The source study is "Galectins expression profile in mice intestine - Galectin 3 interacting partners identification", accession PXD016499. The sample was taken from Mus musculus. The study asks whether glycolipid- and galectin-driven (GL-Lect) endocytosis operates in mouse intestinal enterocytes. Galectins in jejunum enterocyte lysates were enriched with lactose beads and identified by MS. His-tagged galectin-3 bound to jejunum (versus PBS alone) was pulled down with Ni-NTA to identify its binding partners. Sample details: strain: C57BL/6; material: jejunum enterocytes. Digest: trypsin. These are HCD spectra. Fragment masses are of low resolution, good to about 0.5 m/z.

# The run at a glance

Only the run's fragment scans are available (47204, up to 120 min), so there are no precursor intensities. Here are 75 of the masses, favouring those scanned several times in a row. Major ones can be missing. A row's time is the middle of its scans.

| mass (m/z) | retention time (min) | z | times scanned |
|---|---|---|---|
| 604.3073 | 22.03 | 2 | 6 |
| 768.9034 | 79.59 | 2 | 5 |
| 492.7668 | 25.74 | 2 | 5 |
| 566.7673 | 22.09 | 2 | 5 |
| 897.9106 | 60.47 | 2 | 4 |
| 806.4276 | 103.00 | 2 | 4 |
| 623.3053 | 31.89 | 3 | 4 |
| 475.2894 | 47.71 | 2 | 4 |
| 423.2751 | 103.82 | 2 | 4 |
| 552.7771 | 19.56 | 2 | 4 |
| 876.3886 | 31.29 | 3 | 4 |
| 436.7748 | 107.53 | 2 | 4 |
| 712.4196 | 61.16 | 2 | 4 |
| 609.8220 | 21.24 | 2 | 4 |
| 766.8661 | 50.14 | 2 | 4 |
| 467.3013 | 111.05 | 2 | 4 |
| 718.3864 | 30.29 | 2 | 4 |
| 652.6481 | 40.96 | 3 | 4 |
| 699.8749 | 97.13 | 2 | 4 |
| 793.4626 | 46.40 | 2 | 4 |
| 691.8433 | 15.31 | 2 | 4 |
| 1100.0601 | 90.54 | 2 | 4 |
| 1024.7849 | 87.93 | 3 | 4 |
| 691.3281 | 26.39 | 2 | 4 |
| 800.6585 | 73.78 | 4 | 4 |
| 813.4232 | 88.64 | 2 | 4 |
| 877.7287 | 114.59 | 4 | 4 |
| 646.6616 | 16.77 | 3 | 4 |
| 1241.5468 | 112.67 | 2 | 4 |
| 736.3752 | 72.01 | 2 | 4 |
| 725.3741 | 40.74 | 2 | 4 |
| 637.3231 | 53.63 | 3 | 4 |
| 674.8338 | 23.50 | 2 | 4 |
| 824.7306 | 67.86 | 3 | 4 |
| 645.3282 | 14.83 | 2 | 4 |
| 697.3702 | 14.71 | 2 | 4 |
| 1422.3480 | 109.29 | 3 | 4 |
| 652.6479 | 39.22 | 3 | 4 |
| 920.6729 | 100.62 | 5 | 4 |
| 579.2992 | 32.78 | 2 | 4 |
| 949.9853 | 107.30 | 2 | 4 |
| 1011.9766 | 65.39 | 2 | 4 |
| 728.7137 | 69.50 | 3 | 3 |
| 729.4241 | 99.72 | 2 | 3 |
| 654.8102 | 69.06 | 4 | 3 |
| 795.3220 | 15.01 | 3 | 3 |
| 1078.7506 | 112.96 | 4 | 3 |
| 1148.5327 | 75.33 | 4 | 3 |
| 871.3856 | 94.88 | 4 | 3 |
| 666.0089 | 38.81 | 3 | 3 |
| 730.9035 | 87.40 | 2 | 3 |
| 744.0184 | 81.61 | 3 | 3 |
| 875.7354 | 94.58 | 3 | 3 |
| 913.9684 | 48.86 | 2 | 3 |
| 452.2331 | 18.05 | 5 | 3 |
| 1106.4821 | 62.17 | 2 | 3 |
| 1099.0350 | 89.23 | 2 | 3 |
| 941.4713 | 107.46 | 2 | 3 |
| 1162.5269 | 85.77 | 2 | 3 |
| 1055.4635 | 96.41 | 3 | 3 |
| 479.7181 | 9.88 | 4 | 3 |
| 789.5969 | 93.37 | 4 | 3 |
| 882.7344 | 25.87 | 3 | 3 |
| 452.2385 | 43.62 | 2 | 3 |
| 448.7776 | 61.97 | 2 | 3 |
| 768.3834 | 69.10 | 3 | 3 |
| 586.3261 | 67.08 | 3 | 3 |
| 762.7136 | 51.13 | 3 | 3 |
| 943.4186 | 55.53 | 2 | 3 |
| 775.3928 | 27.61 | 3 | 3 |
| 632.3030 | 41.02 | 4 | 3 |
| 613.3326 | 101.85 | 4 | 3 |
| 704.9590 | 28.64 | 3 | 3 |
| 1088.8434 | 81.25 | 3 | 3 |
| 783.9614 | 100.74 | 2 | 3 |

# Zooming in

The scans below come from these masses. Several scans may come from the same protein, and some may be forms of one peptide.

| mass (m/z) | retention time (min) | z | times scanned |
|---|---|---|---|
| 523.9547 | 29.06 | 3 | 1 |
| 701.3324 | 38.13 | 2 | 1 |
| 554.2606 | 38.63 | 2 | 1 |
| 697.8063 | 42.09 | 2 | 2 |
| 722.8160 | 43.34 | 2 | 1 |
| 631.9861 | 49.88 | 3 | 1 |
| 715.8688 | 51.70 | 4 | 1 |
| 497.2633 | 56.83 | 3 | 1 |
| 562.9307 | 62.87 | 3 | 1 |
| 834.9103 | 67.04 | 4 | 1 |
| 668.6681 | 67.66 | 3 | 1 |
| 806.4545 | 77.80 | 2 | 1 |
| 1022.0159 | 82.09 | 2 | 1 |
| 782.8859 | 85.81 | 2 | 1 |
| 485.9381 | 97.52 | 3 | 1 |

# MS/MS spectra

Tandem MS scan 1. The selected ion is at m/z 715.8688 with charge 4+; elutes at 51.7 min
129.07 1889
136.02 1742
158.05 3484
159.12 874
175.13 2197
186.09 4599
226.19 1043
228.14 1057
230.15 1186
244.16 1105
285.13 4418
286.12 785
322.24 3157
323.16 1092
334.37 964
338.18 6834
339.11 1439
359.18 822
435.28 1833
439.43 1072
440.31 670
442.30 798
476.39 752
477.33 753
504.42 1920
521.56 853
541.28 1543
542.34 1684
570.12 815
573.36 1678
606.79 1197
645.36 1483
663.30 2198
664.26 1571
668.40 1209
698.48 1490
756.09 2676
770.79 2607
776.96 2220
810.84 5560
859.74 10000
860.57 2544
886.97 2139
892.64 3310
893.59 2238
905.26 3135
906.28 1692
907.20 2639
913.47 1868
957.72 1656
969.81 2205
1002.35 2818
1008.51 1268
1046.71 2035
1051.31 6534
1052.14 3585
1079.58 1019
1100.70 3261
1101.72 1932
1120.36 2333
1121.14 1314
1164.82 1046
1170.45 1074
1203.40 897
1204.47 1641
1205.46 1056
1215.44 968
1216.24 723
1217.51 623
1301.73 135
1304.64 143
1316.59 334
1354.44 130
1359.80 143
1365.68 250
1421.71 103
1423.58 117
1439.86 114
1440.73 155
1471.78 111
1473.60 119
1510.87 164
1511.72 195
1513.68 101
Ion assignments:
175.13,y1 +R
338.18,y2 +Y
663.30,y5 +PLD
542.34,y8++ +YEK
756.09,y12++
504.42,y12+++
905.26,y15++ +GLK
969.81,y16++ +E
1051.31,y17++ +Y
1100.70,y18++ +V
1164.82,y19++ +Q
776.96,y19+++
1215.44,y20++ +T
859.74,y21+++ +F
892.64,y22+++ +V
186.09,b2 +NA
285.13,b3 +V
435.28,y3-H2O
645.36,y5-H2O
1365.68,y23-NH3++
158.05,a2
810.84,y20+++ or y13-H2O++
1204.47,b21++ or b11-H2O
136.02,imm Y
Candidate: NAVFTQVYEGLKPSDKYEKPLDYR (confidence 99%)
From: E3 ubiquitin-protein ligase HECTD3 (Hectd3, Q3U487)

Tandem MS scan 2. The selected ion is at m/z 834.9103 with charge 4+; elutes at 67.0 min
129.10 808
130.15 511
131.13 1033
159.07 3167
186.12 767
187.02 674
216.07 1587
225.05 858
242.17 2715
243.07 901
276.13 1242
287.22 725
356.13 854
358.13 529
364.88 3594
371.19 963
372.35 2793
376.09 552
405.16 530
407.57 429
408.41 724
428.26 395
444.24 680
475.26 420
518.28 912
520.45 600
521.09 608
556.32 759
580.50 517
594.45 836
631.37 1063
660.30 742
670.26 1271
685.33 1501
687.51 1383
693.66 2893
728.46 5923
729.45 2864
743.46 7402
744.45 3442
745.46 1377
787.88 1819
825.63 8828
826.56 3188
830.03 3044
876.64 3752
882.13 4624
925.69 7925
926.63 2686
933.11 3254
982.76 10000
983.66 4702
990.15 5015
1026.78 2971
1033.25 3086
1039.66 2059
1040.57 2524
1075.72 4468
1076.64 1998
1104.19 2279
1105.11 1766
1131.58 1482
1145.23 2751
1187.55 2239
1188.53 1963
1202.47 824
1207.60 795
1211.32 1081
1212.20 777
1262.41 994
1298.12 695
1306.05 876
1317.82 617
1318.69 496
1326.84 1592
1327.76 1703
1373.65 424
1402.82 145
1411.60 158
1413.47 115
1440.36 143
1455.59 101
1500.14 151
Ion assignments:
276.13,y2 +TR
405.16,y3 +E
518.28,y4 +L
631.37,y5 +L
728.46,y6 +P
364.88,y6++
408.41,y7++ +S
1207.60,y10 +YQT
825.63,y15++
882.13,y16++ +L
925.69,y17++ +S
982.76,y18++ +N
1075.72,y19++ +W
1326.84,y23++
242.17,b2 +IQ
371.19,b3 +E
186.12,b3++
428.26,b4 +G
556.32,b5 +K
685.33,b6 +E
1040.57,b9 +PEE
521.09,b9++
1187.55,b10 +F
594.45,b10++
1373.65,b11 +W
687.51,b11++
1211.32,b21++
1317.82,y23-H2O++
225.05,b2-NH3
787.88,b13++ or y14-H2O++
159.07,imm W
729.45,y6 isotope
1188.53,b10 isotope
Candidate: IQEGKEPEEFWNSLGGRGDYQTSPLLETR (confidence 99%)
From: Scinderin (Scin, Q60604)

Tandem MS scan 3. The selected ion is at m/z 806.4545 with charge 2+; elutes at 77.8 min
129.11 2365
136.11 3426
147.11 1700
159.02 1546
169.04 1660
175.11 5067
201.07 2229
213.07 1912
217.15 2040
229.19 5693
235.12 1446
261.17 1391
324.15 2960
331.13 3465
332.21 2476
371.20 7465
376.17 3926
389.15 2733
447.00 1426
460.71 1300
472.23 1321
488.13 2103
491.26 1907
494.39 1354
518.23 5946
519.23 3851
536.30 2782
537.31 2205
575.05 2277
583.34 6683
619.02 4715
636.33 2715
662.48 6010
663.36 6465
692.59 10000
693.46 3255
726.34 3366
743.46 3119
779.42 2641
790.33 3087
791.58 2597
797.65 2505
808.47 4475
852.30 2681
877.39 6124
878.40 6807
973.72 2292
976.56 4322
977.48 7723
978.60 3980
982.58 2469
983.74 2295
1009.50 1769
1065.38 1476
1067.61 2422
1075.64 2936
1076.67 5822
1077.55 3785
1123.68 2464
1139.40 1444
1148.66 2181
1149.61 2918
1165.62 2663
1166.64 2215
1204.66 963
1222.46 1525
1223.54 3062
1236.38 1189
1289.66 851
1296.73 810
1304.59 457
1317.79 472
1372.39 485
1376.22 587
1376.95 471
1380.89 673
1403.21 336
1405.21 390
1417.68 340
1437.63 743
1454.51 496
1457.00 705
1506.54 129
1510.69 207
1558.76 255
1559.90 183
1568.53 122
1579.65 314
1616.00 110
Ion assignments:
175.11,y1 +R
331.13,y2 +R
743.46,y5 +PWE
1165.62,y9
583.34,y9++
619.02,y10++ +A
692.59,y11++ +F
229.19,b2 +VE
376.17,b3 +F
447.00,b4 +A
1437.63,b12
1148.66,y9-NH3
201.07,a2
797.65,precursor-H2O++
159.02,imm W
1166.64,y9 isotope
Candidate: VEFAPLLVPWERR (confidence 99%)
From: 2-acylglycerol O-acyltransferase 2 (Mogat2, Q80W94)

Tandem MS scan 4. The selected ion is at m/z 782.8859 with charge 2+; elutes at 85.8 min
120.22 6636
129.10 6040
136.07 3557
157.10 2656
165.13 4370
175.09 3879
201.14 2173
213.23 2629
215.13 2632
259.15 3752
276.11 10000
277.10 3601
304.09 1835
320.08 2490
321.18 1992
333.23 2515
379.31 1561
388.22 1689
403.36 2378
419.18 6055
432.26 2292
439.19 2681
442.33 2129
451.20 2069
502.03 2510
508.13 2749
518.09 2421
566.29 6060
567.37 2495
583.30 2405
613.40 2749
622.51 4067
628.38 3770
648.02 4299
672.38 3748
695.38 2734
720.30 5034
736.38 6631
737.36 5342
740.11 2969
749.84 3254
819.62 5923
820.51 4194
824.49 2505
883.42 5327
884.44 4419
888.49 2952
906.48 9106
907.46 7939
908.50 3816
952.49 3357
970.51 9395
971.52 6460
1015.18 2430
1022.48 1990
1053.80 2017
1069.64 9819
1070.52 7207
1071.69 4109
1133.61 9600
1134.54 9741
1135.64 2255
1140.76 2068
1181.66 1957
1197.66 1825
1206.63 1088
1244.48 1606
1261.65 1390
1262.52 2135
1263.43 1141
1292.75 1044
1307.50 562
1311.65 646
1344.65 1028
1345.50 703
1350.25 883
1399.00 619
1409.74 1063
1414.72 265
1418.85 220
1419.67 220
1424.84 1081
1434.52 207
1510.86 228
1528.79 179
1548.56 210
Ion assignments:
175.09,y1 +R
419.18,y3 +PF
566.29,y4 +M(+15.99)
736.38,y6 +GL
883.42,y7 +F
442.33,y7++
970.51,y8 +S
1133.61,y9 +Y
1261.65,y10 +Q
157.10,b2 +GV
304.09,b3 +F
432.26,b4 +Q
1244.48,y10-NH3
129.10,a2
276.11,a3
120.22,imm F
136.07,imm Y
567.37,y4 isotope
971.52,y8 isotope
Candidate: GVFQYSFGLM(+15.99)PFR (confidence 99%)
From: 2-acylglycerol O-acyltransferase 2 (Mogat2, Q80W94)

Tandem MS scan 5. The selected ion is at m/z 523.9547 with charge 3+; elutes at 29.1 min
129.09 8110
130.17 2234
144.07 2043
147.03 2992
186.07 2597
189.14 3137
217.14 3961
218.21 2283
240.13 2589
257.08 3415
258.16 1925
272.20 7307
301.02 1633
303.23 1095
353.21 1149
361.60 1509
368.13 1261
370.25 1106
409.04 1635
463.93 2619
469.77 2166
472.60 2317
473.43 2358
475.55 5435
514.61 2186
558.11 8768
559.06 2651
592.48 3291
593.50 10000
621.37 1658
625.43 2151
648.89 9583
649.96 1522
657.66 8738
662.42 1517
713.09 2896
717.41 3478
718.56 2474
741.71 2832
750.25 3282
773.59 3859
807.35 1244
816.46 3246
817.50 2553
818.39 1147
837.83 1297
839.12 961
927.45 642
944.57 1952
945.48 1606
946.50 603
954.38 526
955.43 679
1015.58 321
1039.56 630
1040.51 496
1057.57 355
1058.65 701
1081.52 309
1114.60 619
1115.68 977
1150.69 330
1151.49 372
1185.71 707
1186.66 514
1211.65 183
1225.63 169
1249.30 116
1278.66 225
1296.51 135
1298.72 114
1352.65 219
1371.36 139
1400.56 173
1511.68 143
Ion assignments:
147.03,y1 +K
717.41,y5
816.46,y6 +V
409.04,y6++
944.57,y7 +Q
472.60,y7++
1057.57,y8 +L
353.21,y8+++
1114.60,y9 +G
558.11,y9++
1185.71,y10 +A
593.50,y10++
657.66,y11++ +Q
750.25,y13++ +GQ
129.09,b2 +AG
257.08,b3 +Q
1039.56,b10
927.45,y7-NH3
463.93,y7-H2O++
240.13,b3-NH3
368.13,b4-NH3
1040.51,b10 isotope
1186.66,y10 isotope
Candidate: AGQQAGLQVWRVEK (confidence 99%)
From: Scinderin (Scin, Q60604)

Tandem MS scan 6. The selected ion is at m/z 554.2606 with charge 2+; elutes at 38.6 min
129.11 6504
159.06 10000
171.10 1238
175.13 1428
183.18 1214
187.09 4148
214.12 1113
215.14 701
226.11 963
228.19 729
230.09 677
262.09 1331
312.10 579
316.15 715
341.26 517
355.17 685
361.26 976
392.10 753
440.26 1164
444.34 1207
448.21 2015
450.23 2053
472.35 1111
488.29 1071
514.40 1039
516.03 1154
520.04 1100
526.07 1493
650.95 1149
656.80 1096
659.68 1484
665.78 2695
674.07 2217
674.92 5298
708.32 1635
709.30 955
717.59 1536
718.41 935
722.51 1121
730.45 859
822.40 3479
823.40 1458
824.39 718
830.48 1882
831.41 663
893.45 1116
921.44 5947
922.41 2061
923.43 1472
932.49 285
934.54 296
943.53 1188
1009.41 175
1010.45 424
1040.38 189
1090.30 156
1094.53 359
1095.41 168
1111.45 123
Ion assignments:
262.09,y2 +DK
448.21,y3 +W
708.32,y5 +ME
822.40,y6 +N
921.44,y7 +V
187.09,b2 +SV
129.11,y1-H2O
159.06,imm W
709.30,y5 isotope
823.40,y6 isotope
922.41,y7 isotope
Candidate: SVVNMEWDK (confidence 80%)
From: Bifunctional glutamate/proline--tRNA ligase (Eprs1, Q8CGC7), if the peptide is right

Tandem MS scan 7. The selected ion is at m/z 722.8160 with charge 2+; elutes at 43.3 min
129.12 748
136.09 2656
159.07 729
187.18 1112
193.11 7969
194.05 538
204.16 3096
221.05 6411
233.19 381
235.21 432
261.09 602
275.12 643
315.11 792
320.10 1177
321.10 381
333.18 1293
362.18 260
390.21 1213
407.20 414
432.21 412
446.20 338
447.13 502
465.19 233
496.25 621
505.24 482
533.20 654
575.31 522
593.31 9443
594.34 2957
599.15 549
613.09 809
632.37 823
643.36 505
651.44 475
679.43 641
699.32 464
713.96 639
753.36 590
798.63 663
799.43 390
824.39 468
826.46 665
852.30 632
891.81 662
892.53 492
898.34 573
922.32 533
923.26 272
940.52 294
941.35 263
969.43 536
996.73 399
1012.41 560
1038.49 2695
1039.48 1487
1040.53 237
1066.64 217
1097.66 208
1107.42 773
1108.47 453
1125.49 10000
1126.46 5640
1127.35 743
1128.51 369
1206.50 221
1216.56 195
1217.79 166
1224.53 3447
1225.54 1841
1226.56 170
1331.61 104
Ion assignments:
204.16,y2 +GK
333.18,y3 +E
852.30,y7
1038.49,y9 +DA
407.20,b3 +KMM(+15.99)
593.31,b5 +DA
129.12,y1-H2O
187.18,y2-NH3
315.11,y3-H2O
390.21,b3-NH3
505.24,b4-NH3
575.31,b5-H2O
1224.53,b10-NH3
713.96,precursor-H2O++
159.07,imm W
594.34,b5 isotope
1039.48,y9 isotope
1225.54,b10-NH3 isotope
Candidate: KMM(+15.99)DAFDAWEGK (confidence 60%) or KM(+15.99)MDAFDAWEGK (confidence 30%)
Positional isomers that this scan does not fully resolve.
From: Potassium channel tetramerisation domain containing 18 (Kctd18, E0CZ26)

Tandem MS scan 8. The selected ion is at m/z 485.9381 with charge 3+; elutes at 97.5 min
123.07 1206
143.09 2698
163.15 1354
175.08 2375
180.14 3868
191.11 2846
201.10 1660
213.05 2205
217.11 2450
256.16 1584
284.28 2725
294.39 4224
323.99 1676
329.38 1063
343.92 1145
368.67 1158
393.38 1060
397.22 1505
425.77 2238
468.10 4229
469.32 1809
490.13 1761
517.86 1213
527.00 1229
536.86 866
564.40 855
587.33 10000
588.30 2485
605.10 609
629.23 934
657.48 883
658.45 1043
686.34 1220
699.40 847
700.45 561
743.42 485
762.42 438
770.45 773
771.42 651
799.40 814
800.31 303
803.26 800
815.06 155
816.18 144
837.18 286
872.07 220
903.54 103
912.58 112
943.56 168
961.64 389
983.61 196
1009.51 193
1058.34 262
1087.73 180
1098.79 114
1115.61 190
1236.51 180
Compared with scan 3, this peptide measures about 156.10 Da lighter. Shared peaks include scan 3's y1. Moved by the same mass: scan 3's y5 to 587.33 (y4 here), y9 to 1009.51 (y8 here).
Ion assignments:
175.08,y1 +R
490.13,y3 +WE
587.33,y4 +P
294.39,y4++
686.34,y5 +V
343.92,y5++
799.40,y6 +L
912.58,y7 +L
1009.51,y8 +P
657.48,b6
329.38,b6++
770.45,b7 +L
201.10,a2
588.30,y4 isotope
800.31,y6 isotope
Candidate: VEFAPLLVPWER (confidence 99%)
From: 2-acylglycerol O-acyltransferase 2 (Mogat2, Q80W94)

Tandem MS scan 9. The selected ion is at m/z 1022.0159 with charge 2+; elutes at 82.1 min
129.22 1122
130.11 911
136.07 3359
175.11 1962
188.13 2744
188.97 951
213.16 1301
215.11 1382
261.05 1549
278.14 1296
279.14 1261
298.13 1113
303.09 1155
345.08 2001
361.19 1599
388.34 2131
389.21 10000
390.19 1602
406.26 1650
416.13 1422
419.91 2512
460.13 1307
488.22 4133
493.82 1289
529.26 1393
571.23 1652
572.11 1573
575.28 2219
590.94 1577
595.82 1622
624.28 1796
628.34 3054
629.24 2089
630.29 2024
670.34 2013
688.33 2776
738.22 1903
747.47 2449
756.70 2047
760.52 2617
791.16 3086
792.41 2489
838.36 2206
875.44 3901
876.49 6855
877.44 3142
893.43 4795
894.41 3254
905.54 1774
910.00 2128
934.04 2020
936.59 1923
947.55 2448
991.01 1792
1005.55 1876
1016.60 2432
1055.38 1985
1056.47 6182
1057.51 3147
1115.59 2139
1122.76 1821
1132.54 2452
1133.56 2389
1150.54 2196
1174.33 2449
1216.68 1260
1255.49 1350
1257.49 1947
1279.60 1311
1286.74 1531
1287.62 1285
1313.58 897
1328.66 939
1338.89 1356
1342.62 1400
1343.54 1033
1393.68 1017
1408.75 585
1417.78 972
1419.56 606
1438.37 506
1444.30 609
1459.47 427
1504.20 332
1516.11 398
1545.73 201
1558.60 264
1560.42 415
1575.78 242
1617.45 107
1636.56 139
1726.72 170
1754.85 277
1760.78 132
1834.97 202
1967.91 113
Ion assignments:
175.11,y1 +R
303.09,y2 +K
416.13,y3 +L
628.34,y5 +IV
756.70,y6 +Q
261.05,b2-H2O
Candidate: FMM[+15.9949]GTFPGCLADQIVLKR (confidence 60%) or FM[+15.9949]MGTFPGCLADQIVLKR (confidence 25%)
Positional isomers that this scan does not fully resolve.
From: Small ribosomal subunit protein uS3m (Mrps24, Q9CQV5)

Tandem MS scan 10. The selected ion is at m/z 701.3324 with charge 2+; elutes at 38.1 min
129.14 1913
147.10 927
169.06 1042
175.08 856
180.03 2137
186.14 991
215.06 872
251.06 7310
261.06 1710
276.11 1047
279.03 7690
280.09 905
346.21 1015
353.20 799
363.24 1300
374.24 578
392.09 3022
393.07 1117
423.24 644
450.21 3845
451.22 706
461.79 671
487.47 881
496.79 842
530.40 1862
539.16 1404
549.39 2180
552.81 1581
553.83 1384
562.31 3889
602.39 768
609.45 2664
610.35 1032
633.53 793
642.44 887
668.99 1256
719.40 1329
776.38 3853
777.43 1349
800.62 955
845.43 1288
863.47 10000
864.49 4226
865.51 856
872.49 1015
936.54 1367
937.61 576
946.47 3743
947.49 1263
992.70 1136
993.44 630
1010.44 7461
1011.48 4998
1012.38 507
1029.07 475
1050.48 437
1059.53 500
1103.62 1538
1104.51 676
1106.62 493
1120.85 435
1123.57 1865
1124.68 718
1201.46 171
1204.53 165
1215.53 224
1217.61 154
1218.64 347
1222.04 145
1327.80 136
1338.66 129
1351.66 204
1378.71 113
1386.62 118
Ion assignments:
147.10,y1 +K
276.11,y2 +E
363.24,y3 +S
450.21,y4 +S
549.39,y5 +V
719.40,y7 +GL
776.38,y8 +G
863.47,y9 +S
1010.44,y10 +M(+15.99)
1123.57,y11 +I
562.31,y11++
279.03,b2 +DY
392.09,b3 +I
539.16,b4 +M(+15.99)
129.14,y1-H2O
346.21,y3-NH3
845.43,y9-H2O
423.24,y9-H2O++
993.44,y10-NH3
496.79,y10-H2O++
1106.62,y11-NH3
261.06,b2-H2O
374.24,b3-H2O
251.06,a2
393.07,b3 isotope
451.22,y4 isotope
777.43,y8 isotope
864.49,y9 isotope
1011.48,y10 isotope
1124.68,y11 isotope
Candidate: DYIM(+15.99)SGGLVSSEK (confidence 99%)
From: 2-acylglycerol O-acyltransferase 2 (Mogat2, Q80W94)

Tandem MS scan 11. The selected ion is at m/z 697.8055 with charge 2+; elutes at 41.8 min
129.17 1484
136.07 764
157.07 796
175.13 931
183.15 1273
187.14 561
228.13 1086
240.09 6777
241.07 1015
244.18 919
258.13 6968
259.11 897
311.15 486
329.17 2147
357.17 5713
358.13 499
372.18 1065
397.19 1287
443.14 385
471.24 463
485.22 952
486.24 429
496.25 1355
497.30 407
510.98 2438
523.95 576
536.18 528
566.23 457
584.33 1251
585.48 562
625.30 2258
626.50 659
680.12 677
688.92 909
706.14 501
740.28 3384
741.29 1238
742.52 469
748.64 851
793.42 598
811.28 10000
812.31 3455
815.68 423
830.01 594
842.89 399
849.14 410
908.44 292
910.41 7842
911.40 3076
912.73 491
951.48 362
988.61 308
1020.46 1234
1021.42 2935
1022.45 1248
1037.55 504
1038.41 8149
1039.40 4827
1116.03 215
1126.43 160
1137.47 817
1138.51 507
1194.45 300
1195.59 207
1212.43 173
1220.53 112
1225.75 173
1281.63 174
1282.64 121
Ion assignments: none
Candidate: unknown

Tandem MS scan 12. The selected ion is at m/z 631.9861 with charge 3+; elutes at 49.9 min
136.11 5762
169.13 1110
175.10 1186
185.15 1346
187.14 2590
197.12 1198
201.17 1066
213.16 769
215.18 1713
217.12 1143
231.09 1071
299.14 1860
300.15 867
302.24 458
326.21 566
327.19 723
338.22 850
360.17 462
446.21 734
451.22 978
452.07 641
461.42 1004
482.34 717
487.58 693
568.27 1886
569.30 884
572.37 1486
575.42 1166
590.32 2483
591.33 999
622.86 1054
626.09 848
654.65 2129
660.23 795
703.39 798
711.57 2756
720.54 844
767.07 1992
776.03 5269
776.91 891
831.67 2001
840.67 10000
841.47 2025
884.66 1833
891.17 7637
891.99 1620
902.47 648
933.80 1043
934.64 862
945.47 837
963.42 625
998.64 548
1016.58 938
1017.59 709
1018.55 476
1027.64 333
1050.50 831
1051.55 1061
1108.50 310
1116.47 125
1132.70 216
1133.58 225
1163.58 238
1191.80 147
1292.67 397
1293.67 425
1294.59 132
Ion assignments:
175.10,y1 +R
572.37,y4 +QIR
963.42,y7 +YLD
482.34,y7++
575.42,y8++ +W
654.65,y10++ +GT
711.57,y11++ +N
776.03,y12++ +E
840.67,y13++ +E
891.17,y14++ +T
215.18,b2 +LT
767.07,y12-H2O++
197.12,b2-H2O
326.21,b3-H2O
187.14,a2
136.11,imm Y
Candidate: LTEENGTWYLDQIRR (confidence 99%)
From: Arylamine N-acetyltransferase 2 (Nat2, P50295) (or a close relative)

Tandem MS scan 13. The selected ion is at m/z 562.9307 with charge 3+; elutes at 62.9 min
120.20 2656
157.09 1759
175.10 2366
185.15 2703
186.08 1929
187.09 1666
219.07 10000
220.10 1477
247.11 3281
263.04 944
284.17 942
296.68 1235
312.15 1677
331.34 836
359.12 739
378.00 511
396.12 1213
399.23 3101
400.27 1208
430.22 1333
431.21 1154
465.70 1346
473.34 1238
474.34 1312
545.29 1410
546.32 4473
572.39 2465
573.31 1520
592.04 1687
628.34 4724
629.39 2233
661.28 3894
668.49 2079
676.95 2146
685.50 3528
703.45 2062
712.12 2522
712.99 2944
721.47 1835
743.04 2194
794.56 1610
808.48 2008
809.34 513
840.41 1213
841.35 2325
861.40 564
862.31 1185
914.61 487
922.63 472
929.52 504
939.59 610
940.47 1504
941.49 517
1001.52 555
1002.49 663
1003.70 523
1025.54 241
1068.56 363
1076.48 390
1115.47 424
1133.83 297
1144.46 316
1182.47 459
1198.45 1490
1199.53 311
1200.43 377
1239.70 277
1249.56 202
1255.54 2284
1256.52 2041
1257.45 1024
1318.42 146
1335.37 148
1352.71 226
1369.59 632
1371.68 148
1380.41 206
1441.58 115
Ion assignments: none
Candidate: no confident match

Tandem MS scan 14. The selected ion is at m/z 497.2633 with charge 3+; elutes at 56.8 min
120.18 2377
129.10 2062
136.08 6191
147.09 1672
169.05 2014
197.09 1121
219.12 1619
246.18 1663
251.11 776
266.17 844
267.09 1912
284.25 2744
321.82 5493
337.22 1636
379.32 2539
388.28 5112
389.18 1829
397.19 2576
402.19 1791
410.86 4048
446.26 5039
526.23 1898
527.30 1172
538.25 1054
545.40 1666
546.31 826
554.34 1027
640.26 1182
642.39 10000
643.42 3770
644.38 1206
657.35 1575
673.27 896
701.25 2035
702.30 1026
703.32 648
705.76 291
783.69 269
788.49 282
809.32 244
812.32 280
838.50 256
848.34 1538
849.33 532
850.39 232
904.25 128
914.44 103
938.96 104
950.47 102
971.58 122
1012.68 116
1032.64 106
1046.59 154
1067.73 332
Ion assignments:
147.09,y1 +K
246.18,y2 +V
446.26,y4 +SL
545.40,y5 +V
642.39,y6 +P
321.82,y6++
1067.73,y9 +DYF
538.25,b4
701.25,b5 +Y
848.34,b6 +F
129.10,y1-H2O
267.09,a2
673.27,a5
120.18,imm F
136.08,imm Y
643.42,y6 isotope
702.30,b5 isotope
849.33,b6 isotope
Candidate: YMKDYFPVSLVK (confidence 99%)
From: 2-acylglycerol O-acyltransferase 2 (Mogat2, Q80W94)

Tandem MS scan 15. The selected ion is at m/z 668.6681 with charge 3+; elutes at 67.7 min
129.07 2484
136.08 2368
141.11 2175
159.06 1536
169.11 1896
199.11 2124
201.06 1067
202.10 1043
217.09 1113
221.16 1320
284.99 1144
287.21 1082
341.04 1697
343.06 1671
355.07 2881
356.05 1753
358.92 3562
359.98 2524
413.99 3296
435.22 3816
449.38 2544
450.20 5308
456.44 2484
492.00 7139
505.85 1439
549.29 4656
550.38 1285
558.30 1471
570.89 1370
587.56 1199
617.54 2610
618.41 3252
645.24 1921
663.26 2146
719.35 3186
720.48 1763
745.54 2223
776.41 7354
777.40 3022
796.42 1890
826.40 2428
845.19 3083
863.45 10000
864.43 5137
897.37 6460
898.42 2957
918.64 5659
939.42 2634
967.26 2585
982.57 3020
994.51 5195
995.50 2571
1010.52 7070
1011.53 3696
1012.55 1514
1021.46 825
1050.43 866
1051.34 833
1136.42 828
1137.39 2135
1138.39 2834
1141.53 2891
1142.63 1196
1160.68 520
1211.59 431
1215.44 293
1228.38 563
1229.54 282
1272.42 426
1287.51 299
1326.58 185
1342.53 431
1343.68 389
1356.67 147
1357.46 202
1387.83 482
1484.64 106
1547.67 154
Compared with scan 10, the neutral mass is about 602.33 Da heavier. Shared peaks include that scan's y4, y5, y7, y8 and y9. Shifted by that mass: scan 10's b4 to 1141.53 (b9 here).
Ion assignments:
450.20,y4
549.29,y5 +V
719.35,y7 +GL
776.41,y8 +G
863.45,y9 +S
994.51,y10 +M
845.19,y15++
918.64,y16++ +F
967.26,y17++ +P
169.11,b2 +AP
897.37,b7
449.38,b7++
1010.52,b8 +I
505.85,b8++
1141.53,b9 +M
1228.38,b10 +S
1342.53,b12 +GG
129.07,y1-H2O
1211.59,b10-NH3
141.11,a2
435.22,a4
136.08,imm Y
550.38,y5 isotope
720.48,y7 isotope
777.40,y8 isotope
864.43,y9 isotope
898.42,b7 isotope
995.50,y10 isotope
1011.53,b8 isotope
1142.63,b9 isotope
1229.54,b10 isotope
1343.68,b12 isotope
Candidate: APFFRDYIMSGGLVSSEK (confidence 99%)
From: 2-acylglycerol O-acyltransferase 2 (Mogat2, Q80W94)

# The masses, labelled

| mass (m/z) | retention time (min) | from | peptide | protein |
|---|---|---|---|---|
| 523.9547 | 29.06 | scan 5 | AGQQAGLQVWRVEK | Scin |
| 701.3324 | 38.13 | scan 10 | DYIM(+15.99)SGGLVSSEK | Mogat2 |
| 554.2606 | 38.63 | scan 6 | SVVNMEWDK (uncertain) | Eprs1, if the peptide is right |
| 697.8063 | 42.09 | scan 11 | no label | - |
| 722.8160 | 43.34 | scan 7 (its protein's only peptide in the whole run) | KMM(+15.99)DAFDAWEGK (site uncertain) | Kctd18 (rests on one peptide) |
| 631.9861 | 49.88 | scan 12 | LTEENGTWYLDQIRR | Nat2 (or a close relative) |
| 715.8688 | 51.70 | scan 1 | NAVFTQVYEGLKPSDKYEKPLDYR | Hectd3 |
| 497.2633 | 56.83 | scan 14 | YMKDYFPVSLVK | Mogat2 |
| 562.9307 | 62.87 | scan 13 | no label | - |
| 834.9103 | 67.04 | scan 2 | IQEGKEPEEFWNSLGGRGDYQTSPLLETR | Scin |
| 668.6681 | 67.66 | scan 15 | APFFRDYIMSGGLVSSEK | Mogat2 |
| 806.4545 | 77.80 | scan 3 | VEFAPLLVPWERR | Mogat2 |
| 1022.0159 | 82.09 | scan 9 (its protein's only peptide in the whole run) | FMM[+15.9949]GTFPGCLADQIVLKR (site uncertain) | Mrps24 (rests on one peptide) |
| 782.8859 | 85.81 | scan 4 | GVFQYSFGLM(+15.99)PFR | Mogat2 |
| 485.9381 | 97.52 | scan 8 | VEFAPLLVPWER | Mogat2 |

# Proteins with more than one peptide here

- Scans 2 and 5: 2 peptides of Scinderin (Scin, Q60604). These scans cover residues 13-26 and 580-608 of its 715 residues.
- Scans 3, 4, 8, 10, 14 and 15: 6 peptides of 2-acylglycerol O-acyltransferase 2 (Mogat2, Q80W94). These scans cover residues 2-14, 82-93, 148-165 and 265-277 of its 334 residues.